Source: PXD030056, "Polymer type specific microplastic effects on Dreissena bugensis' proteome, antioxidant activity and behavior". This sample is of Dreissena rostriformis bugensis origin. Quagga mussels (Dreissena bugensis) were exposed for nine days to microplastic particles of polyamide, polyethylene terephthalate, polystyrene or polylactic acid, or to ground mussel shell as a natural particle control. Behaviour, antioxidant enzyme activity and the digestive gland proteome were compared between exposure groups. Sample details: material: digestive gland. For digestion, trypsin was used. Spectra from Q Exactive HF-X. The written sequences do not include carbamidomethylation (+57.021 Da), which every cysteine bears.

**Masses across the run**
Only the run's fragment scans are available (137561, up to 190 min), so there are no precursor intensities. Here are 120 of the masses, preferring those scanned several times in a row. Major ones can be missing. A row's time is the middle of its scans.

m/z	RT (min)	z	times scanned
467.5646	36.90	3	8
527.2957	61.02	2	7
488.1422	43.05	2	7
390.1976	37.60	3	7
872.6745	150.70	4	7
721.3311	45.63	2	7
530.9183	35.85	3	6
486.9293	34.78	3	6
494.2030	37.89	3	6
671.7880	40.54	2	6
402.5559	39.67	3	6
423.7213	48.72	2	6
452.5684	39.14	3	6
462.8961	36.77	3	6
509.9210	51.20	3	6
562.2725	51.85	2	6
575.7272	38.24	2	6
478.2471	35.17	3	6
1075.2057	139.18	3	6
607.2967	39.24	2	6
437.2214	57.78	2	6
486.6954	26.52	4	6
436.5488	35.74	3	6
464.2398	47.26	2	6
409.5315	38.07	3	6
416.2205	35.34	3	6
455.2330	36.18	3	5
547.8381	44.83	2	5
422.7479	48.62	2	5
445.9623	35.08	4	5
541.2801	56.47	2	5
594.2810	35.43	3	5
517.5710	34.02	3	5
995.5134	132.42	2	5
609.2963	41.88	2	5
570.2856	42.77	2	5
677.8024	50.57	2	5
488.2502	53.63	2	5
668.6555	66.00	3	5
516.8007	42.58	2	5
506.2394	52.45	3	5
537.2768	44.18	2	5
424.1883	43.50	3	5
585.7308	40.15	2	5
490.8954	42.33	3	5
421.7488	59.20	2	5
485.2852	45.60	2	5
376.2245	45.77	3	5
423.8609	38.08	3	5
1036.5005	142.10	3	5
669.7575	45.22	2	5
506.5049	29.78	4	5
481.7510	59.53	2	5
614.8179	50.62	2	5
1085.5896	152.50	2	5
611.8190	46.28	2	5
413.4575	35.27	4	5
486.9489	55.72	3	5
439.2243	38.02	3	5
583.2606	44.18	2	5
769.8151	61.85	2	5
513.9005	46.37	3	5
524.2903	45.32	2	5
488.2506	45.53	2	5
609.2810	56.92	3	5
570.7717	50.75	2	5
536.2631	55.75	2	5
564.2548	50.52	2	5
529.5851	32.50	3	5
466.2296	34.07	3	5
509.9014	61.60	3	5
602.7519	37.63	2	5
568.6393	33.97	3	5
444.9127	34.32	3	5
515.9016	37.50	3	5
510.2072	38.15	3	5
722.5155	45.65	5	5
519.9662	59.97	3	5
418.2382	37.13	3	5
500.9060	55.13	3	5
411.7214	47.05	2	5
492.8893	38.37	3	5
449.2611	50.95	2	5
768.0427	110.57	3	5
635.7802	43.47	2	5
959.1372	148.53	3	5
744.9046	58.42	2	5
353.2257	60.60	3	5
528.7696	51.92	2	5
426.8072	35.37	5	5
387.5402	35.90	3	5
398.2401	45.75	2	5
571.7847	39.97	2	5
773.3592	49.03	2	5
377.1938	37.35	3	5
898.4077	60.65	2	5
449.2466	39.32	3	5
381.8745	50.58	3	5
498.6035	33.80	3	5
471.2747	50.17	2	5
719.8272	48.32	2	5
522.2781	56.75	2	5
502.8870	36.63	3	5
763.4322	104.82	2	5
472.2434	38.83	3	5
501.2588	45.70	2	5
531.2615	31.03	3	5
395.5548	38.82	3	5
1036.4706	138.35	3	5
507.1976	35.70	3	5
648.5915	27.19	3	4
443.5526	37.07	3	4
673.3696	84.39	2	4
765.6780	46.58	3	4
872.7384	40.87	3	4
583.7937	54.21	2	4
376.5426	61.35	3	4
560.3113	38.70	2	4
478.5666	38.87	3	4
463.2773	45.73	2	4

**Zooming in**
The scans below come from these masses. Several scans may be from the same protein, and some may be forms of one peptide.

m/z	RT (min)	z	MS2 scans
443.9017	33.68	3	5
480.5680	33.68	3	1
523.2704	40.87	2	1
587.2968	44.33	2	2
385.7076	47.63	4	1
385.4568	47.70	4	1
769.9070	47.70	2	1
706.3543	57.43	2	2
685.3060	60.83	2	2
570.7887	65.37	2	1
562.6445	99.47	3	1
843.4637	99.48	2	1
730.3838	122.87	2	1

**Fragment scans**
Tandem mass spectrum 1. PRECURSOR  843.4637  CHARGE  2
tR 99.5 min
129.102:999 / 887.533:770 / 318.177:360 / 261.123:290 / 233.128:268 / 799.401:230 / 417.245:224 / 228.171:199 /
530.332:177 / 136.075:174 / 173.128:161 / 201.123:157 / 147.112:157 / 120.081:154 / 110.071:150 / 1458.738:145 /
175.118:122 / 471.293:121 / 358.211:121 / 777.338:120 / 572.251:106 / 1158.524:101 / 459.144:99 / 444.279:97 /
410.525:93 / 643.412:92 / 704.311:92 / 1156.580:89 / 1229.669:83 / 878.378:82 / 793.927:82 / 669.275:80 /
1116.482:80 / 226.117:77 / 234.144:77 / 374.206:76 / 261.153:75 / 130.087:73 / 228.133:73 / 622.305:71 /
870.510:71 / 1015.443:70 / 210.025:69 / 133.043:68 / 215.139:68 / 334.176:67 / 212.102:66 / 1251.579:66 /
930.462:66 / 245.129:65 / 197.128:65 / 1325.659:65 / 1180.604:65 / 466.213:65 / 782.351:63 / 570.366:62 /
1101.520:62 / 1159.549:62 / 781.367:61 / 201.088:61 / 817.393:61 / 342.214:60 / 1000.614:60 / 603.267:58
Rank 1: VKNDDNIPFLLVGNK, confident
Annotated peaks:
y1	147.112
y2	261.153
y3	318.177
y4	417.245
y5	530.332
y6	643.412
y8	887.533
y8++	444.279
y9	1000.614
y11	1229.669
y13	1458.738
y14++	793.927
b2	228.171
b3	342.214
b7	799.401
b10	1156.580
y1-H2O	129.102
y1-NH3	130.087
y8-NH3	870.510
b6-NH3	669.275
IPF internal	358.211
NDDN internal	459.144
IPFL internal	471.293
PFLLV internal	570.366
Imm-F	120.081

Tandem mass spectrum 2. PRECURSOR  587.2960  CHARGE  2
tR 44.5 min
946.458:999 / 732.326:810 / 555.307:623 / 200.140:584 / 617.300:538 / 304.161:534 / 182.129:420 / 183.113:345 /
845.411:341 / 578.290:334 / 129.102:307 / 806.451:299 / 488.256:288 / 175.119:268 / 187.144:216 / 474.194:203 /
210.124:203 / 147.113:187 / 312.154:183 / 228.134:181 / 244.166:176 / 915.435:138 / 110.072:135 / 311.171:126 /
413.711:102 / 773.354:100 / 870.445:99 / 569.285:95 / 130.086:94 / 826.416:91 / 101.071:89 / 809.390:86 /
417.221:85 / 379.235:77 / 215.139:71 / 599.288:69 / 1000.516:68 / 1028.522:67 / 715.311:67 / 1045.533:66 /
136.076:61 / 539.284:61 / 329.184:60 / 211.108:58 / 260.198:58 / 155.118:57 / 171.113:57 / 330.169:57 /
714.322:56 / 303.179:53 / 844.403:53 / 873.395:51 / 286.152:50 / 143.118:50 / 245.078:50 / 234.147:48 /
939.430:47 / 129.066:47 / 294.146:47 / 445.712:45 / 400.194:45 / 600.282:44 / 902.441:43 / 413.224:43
Rank 1: QVTLDEANQR, confident
Annotated peaks:
y1	175.119
y2	303.179
y3	417.221
y4	488.256
y5	617.300
y6	732.326
y7	845.411
y8	946.458
y9	1045.533
b2	228.134
b3	329.184
y2-NH3	286.152
y3-NH3	400.194
y5-H2O	599.288
y6-H2O	714.322
b2-H2O	210.124
b2-NH3	211.108
b3-H2O	311.171
b3-NH3	312.154
b5-H2O	539.284
a1	101.071
a2	200.140
prec-H2O++	578.290
TL-CO internal	187.144
TL internal	215.139
DE internal	245.078
TLD internal	330.169

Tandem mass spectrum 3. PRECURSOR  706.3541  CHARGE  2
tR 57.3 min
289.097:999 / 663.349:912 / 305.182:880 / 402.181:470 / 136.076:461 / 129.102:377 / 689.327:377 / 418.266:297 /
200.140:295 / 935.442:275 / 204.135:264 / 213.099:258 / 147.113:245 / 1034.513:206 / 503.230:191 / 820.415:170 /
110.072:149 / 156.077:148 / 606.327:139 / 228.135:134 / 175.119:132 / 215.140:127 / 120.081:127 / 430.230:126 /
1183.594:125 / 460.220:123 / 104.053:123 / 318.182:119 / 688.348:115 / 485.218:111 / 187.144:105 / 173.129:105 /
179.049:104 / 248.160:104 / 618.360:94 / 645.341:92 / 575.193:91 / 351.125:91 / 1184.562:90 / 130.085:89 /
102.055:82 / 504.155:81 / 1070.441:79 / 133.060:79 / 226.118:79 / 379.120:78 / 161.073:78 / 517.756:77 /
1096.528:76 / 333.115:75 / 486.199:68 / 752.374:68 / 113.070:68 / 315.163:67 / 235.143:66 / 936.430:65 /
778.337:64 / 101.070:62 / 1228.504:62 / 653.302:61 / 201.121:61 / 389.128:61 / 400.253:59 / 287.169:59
Rank 1: NLSSEKVEETFK with an M+1 precursor, possible
Annotated peaks:
y1	147.113
y5	653.302
y6	752.374
y10	1183.594
b2	228.135
b3	315.163
y1-H2O	129.102
y1-NH3	130.085
a2	200.140
a3	287.169
Imm-E	102.055
Imm-F	120.081

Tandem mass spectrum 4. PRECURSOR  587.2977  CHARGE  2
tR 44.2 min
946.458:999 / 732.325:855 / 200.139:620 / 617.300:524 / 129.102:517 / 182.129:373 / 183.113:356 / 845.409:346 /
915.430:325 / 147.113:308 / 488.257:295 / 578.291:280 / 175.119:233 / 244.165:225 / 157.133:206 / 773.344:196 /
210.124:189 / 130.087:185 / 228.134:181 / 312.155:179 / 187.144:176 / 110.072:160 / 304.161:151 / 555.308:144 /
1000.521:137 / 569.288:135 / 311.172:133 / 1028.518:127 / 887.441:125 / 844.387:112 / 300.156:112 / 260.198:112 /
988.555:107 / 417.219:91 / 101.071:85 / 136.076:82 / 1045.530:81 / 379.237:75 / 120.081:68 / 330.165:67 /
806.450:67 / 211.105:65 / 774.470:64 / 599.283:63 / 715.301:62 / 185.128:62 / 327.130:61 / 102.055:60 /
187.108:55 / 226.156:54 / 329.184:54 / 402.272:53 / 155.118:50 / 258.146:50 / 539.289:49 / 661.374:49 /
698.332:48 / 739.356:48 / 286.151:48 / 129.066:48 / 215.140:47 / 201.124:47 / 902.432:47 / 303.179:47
The same precursor as scan 2 and at about the same time. The peaks in common include that scan's y2, y3, y4, y5, y6, y7, y8 and y9.
Rank 1: QVTLDEANQR, confident
Annotated peaks:
y1	175.119
y2	303.179
y3	417.219
y4	488.257
y5	617.300
y6	732.325
y7	845.409
y8	946.458
y9	1045.530
b2	228.134
b3	329.184
y2-NH3	286.151
y5-H2O	599.283
y6-NH3	715.301
b2-H2O	210.124
b2-NH3	211.105
b3-H2O	311.172
b3-NH3	312.155
b5-H2O	539.289
b7-H2O	739.356
a1	101.071
a2	200.139
prec-H2O++	578.291
VT-H2O internal	183.113
TL-CO internal	187.144
VT internal	201.124
TL internal	215.140
TLD internal	330.165
Imm-E	102.055

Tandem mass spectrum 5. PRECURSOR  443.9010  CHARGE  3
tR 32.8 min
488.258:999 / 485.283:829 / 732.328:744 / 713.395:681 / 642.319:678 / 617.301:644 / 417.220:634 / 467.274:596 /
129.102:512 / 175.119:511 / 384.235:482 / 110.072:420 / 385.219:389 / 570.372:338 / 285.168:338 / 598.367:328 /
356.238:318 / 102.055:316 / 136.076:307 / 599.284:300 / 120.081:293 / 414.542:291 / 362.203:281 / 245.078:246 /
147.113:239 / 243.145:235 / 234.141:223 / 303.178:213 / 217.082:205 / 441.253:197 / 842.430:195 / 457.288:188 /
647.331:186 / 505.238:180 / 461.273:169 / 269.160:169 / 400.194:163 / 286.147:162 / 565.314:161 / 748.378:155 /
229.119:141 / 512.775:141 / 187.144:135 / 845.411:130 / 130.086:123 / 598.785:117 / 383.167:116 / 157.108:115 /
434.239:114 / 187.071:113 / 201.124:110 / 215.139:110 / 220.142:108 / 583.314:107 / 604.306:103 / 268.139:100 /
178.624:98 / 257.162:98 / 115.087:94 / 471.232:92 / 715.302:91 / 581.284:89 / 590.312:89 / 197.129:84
Relative to scan 4, the neutral mass is about 156.10 Da heavier. The peaks in common include that scan's y1, y2, y3, y4, y5, y6 and y7. Moved by the same mass: that scan's b2 to 384.235 (b3 here), b3 to 485.283 (b4 here).
Rank 1: RQVTLDEANQR, confident
Annotated peaks:
y1	175.119
y2	303.178
y3	417.220
y4	488.258
y5	617.301
y6	732.328
y7	845.411
b2	285.168
b3	384.235
b4	485.283
b4++	243.145
b5	598.367
b6	713.395
b7	842.430
y1-H2O	157.108
y2-NH3	286.147
y3-NH3	400.194
y4-NH3	471.232
y6-NH3	715.302
b2-NH3	268.139
b4-H2O	467.274
b4-H2O++	234.141
a3	356.238
a4	457.288
a5	570.372
TL-CO internal	187.144
TL-H2O internal	197.129
VT internal	201.124
TL internal	215.139
DE-CO internal	217.082
LD internal	229.119
DE internal	245.078
Imm-E	102.055

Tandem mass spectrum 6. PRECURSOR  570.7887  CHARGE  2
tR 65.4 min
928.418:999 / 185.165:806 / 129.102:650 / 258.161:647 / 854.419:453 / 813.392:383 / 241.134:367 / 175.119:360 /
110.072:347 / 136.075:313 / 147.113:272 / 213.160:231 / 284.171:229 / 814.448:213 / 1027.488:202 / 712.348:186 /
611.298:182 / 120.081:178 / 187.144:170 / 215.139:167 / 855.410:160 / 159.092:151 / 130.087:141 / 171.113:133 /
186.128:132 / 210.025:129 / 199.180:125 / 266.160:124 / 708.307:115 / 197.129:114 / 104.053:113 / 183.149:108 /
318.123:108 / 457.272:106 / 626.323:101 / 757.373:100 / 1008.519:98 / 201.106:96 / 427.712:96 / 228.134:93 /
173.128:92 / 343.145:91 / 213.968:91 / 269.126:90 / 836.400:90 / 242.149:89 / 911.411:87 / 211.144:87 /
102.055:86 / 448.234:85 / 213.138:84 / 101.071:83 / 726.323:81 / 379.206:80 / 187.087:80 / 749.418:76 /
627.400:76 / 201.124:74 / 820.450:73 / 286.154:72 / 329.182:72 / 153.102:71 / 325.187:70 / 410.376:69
Rank 1: IVDTTYICR, confident
Annotated peaks:
y1	175.119
y3	448.234
y4	611.298
y5	712.348
y6	813.392
y7	928.418
y8	1027.488
b2	213.160
y2-NH3	318.123
a2	185.165
Imm-Y	136.075

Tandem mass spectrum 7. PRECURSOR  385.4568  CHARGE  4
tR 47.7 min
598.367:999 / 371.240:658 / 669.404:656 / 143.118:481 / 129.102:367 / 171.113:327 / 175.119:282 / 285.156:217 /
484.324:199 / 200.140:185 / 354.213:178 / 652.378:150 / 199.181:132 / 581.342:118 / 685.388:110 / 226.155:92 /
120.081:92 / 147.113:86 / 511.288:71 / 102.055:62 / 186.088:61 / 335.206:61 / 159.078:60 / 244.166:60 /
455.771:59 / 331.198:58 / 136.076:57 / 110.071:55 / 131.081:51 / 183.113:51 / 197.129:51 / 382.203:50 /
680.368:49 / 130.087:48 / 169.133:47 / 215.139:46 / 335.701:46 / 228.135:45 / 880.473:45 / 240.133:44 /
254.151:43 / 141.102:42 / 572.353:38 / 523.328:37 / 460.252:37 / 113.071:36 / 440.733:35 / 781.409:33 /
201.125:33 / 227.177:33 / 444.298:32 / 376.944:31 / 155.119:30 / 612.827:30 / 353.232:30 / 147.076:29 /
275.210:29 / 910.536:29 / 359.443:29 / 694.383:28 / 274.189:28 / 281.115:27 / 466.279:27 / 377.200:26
Rank 1: NLSSEKVEETFKK, probable
Annotated peaks:
y1	147.113
y2	275.210
y4	523.328
y5	652.378
y6	781.409
y7	880.473
y10++	612.827
b2	228.135
y1-H2O	129.102
y1-NH3	130.087
y6-H2O++	382.203
a2	200.140
Imm-E	102.055
Imm-F	120.081

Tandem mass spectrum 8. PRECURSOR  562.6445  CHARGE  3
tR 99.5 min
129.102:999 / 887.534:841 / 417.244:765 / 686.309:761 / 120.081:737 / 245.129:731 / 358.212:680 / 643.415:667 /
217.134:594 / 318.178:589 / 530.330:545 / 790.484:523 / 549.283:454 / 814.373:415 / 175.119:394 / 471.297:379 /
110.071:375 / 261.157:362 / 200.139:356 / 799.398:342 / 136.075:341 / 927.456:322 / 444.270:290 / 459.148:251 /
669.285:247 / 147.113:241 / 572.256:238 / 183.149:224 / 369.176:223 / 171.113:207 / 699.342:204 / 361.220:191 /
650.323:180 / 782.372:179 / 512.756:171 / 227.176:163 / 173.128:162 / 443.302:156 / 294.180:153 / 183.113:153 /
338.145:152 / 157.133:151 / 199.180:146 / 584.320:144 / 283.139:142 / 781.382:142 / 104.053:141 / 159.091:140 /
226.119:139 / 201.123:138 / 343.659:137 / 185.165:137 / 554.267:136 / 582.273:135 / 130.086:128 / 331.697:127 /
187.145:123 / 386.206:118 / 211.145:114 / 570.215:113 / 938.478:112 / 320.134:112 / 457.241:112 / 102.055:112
The same neutral mass as scan 1, at another charge and at about the same time. The peaks in common include that scan's y1, y2, y3, y4, y5, y6, y8 and y8++.
Rank 1: VKNDDNIPFLLVGNK, confident
Annotated peaks:
y1	147.113
y2	261.157
y3	318.178
y4	417.244
y5	530.330
y6	643.415
y7	790.484
y8	887.534
y8++	444.270
b4	457.241
b6	686.309
b6++	343.659
b7	799.398
y1-H2O	129.102
y1-NH3	130.086
b2-NH3	211.145
b6-NH3	669.285
b7-H2O	781.382
b7-NH3	782.372
LL-CO internal	199.180
PF-CO internal	217.134
LL internal	227.176
PF internal	245.129
IPF internal	358.212
NDDN internal	459.148
IPFL internal	471.297
Imm-F	120.081

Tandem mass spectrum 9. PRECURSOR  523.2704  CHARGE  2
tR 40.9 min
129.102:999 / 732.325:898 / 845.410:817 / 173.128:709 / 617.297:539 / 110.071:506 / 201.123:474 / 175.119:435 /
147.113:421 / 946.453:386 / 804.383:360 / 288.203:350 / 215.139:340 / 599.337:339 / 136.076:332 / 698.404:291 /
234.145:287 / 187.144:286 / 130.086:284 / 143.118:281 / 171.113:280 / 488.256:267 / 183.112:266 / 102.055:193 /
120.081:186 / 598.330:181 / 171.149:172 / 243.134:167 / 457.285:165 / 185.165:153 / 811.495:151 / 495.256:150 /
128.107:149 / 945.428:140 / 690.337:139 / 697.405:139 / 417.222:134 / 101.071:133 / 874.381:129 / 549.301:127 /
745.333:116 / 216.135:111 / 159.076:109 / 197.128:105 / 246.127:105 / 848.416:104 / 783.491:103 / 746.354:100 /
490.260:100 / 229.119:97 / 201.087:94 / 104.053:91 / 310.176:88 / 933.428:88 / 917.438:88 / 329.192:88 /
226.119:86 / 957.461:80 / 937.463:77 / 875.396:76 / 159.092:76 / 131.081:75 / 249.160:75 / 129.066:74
Compared with scan 2, the neutral mass is about 128.05 Da lighter. Shared peaks include scan 2's y1, y3, y4, y5, y6, y7 and y8.
Rank 1: VTLDEANQR, probable
Annotated peaks:
y1	175.119
y3	417.222
y4	488.256
y5	617.297
y6	732.325
y7	845.410
y8	946.453
b2	201.123
b2-H2O	183.112
a2	173.128
Imm-Q	101.071
Imm-E	102.055

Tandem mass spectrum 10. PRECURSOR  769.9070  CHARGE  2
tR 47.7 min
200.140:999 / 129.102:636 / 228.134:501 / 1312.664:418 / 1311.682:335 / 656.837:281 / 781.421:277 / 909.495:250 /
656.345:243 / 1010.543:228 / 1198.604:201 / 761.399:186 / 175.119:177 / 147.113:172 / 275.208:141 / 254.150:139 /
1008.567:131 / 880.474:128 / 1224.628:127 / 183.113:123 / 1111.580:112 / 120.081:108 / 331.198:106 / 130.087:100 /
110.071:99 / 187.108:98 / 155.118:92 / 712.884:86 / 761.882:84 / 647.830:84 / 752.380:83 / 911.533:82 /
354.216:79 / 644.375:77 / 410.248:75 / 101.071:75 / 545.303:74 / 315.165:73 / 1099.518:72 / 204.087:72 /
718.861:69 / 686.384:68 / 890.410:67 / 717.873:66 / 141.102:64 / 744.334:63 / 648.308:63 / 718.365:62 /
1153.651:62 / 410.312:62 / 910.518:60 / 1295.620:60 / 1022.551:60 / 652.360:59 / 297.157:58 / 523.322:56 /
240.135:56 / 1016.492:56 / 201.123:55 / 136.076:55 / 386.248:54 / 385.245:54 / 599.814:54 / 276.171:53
Same neutral mass as scan 7, in a different charge state and at about the same time. The peaks in common include scan 7's b2, y1, y2, y4, y6 and y7.
Rank 1: NLSSEKVEETFKK, confident
Annotated peaks:
y1	147.113
y2	275.208
y4	523.322
y5	652.360
y6	781.421
y7	880.474
y8	1008.567
y10	1224.628
y11	1311.682
y11++	656.345
y12++	712.884
b2	228.134
b3	315.165
b9	1016.492
y1-H2O	129.102
y1-NH3	130.087
y11-NH3++	647.830
b3-H2O	297.157
b10-H2O	1099.518
a2	200.140
prec-NH3++	761.399
LS-H2O internal	183.113
LS internal	201.123
FK internal	276.171
Imm-F	120.081
Probable second peptide in the scan: NINSTTGAHVELQR (2+, m/z 770.40): y1 175.119, y4 545.303, y5 644.375, y8 909.495, y9 1010.543, y10 1111.580, y12 1312.664

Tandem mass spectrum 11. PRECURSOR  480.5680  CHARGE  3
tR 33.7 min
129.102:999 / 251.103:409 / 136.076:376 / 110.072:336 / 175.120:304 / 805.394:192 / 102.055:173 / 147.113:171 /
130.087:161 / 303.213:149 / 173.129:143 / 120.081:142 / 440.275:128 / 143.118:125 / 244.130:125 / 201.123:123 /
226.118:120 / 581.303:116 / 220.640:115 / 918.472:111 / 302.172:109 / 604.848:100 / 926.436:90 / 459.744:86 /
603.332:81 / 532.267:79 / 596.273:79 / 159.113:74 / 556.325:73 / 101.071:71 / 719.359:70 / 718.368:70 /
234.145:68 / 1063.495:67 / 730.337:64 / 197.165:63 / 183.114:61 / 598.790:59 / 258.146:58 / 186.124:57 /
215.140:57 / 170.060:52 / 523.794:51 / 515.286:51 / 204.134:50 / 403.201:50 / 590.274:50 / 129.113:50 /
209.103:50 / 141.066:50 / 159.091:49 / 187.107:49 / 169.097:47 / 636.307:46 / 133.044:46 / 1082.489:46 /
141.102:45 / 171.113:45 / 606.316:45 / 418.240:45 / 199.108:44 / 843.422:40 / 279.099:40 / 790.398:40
Rank 1: DYDKLSDYHKR, confident
Annotated peaks:
y1	175.120
y2	303.213
y3	440.275
y3++	220.640
y4	603.332
y4++	302.172
y5	718.368
y6	805.394
y6++	403.201
y7	918.472
y7++	459.744
y8++	523.794
y9++	581.303
b2	279.099
y8-NH3++	515.286
a2	251.103
Imm-H	110.072
Imm-R	129.113
Imm-Y	136.076

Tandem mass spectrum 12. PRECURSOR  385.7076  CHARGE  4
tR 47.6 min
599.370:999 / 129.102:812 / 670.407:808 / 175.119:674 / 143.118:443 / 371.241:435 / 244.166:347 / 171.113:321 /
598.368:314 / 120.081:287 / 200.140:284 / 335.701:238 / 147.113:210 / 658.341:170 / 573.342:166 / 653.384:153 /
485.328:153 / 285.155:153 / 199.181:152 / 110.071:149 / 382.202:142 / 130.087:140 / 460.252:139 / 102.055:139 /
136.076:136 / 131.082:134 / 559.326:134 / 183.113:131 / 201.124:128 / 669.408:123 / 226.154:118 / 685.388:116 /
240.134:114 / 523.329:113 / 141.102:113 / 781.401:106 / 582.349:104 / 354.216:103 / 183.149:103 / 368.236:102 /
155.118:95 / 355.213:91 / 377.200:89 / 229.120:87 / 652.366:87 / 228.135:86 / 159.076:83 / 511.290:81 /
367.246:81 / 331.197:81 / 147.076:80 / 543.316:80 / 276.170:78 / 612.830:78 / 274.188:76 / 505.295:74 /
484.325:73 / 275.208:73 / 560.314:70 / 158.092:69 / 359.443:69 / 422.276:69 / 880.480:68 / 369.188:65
Rank 1: NLSSEKVEETFKK with an M+1 precursor, confident
Annotated peaks:
y1	147.113
y2	275.208
y3	422.276
y4	523.329
y5	652.366
y6	781.401
y7	880.480
y10++	612.830
b2	228.135
y1-H2O	129.102
y1-NH3	130.087
y6-H2O++	382.202
y9-H2O++	560.314
a2	200.140
Imm-E	102.055
Imm-F	120.081

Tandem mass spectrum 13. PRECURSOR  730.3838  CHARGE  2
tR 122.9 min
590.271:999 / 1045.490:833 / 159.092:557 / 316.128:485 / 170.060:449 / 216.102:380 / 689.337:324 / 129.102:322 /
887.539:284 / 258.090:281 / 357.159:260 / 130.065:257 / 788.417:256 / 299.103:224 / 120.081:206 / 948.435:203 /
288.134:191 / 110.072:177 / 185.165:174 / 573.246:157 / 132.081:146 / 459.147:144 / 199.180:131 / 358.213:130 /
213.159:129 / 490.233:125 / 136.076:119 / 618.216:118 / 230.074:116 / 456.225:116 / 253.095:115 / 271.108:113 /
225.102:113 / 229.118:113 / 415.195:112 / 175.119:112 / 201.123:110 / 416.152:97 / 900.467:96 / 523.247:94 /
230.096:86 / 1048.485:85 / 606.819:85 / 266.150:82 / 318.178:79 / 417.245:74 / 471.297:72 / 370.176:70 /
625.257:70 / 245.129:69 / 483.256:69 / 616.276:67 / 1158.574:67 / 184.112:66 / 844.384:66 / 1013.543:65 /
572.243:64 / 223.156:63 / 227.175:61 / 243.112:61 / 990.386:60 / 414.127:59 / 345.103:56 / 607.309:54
Rank 1: NDDNIPFLLVGNK with an M+1 precursor, likely
Annotated peaks:
y3	318.178
y4	417.245
y8	887.539
b2	230.074
b3	345.103
b4	459.147
y1-H2O	129.102
Imm-F	120.081

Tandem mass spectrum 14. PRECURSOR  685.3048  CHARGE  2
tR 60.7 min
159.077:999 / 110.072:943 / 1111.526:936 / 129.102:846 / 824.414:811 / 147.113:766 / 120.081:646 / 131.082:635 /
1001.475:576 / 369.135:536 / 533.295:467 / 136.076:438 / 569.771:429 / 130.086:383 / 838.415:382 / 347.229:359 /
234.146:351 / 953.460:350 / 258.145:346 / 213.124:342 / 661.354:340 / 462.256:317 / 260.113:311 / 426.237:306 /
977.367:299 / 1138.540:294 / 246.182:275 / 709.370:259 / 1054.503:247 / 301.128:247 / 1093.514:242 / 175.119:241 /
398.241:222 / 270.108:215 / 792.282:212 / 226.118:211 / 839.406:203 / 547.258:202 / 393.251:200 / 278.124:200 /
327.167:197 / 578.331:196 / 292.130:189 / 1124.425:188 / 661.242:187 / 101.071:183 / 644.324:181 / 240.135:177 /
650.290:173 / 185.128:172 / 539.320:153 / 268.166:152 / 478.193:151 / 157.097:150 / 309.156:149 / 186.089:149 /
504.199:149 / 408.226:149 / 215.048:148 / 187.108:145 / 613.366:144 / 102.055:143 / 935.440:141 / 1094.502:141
Rank 1: ACHYEMGQFVK, likely
Annotated peaks:
y1	147.113
y2	246.182
y3	393.251
y5	578.331
y6	709.370
y7	838.415
y8	1001.475
y9	1138.540
y9++	569.771
b3	369.135
b5	661.242
b6	792.282
b8	977.367
b9	1124.425
y1-H2O	129.102
y1-NH3	130.086
Imm-Q	101.071
Imm-E	102.055
Imm-H	110.072
Imm-F	120.081
Imm-Y	136.076

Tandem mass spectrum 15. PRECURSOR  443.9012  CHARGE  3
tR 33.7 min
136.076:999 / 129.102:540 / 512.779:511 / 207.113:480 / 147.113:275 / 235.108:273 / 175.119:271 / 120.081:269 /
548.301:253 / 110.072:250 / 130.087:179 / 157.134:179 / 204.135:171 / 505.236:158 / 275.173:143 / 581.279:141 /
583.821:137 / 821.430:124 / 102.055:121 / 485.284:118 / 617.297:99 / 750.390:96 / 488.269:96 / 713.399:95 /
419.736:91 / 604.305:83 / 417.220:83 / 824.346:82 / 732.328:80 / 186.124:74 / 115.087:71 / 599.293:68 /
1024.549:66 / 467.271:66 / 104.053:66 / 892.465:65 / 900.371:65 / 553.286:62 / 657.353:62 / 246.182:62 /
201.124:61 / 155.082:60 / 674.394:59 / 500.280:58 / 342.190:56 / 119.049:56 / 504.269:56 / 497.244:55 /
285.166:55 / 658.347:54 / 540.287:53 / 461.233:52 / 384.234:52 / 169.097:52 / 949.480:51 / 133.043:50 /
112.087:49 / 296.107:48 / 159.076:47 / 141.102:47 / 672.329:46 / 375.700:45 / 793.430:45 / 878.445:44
Same precursor as scan 5. Shared peaks include scan 5's b2, b3, b4, b6, y1, y3, y5 and y6.
Rank 1: RQVTLDEANQR, probable
Annotated peaks:
y1	175.119
y3	417.220
y5	617.297
y6	732.328
b2	285.166
b3	384.234
b4	485.284
b6	713.399
y5-H2O	599.293
b4-H2O	467.271
Imm-E	102.055
Imm-R-NH3	112.087

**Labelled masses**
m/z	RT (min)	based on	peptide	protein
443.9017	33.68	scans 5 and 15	RQVTLDEANQR	small monomeric GTPase (A0A9D4C4B5)
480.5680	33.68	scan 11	DYDKLSDYHKR	Peptidase M3A/M3B catalytic domain-containing protein (A0A9D4LSW9)
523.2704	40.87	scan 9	VTLDEANQR	small monomeric GTPase (A0A9D4C4B5)
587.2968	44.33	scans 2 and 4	QVTLDEANQR	small monomeric GTPase (A0A9D4C4B5)
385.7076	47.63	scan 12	NLSSEKVEETFKK with an M+1 precursor	Uncharacterized protein (A0A9D4JZ00)
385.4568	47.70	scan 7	NLSSEKVEETFKK	Uncharacterized protein (A0A9D4JZ00)
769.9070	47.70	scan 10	NLSSEKVEETFKK	Uncharacterized protein (A0A9D4JZ00)
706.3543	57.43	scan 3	NLSSEKVEETFK with an M+1 precursor (uncertain)	Uncharacterized protein (A0A9D4JZ00), if the peptide is right
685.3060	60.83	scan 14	ACHYEMGQFVK (uncertain)	-
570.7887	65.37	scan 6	IVDTTYICR	Peptidase M3A/M3B catalytic domain-containing protein (A0A9D4LSW9)
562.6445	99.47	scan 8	VKNDDNIPFLLVGNK	small monomeric GTPase (A0A9D4C4B5)
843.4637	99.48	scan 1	VKNDDNIPFLLVGNK	small monomeric GTPase (A0A9D4C4B5)
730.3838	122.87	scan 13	NDDNIPFLLVGNK with an M+1 precursor (uncertain)	small monomeric GTPase (A0A9D4C4B5), if the peptide is right

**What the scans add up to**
- Scans 1, 2, 4, 5, 8, 9 and 15: 4 peptides of small monomeric GTPase (DPMN_059928, A0A9D4C4B5, Dreissena polymorpha). These scans cover residues 113-127 and 134-144 of its 201 residues. Scan 13 may belong here too.
- Scans 6 and 11: 2 peptides of Peptidase M3A/M3B catalytic domain-containing protein (DPMN_025222, A0A9D4LSW9, Dreissena polymorpha). These scans cover residues 128-138 and 436-444 of its 696 residues.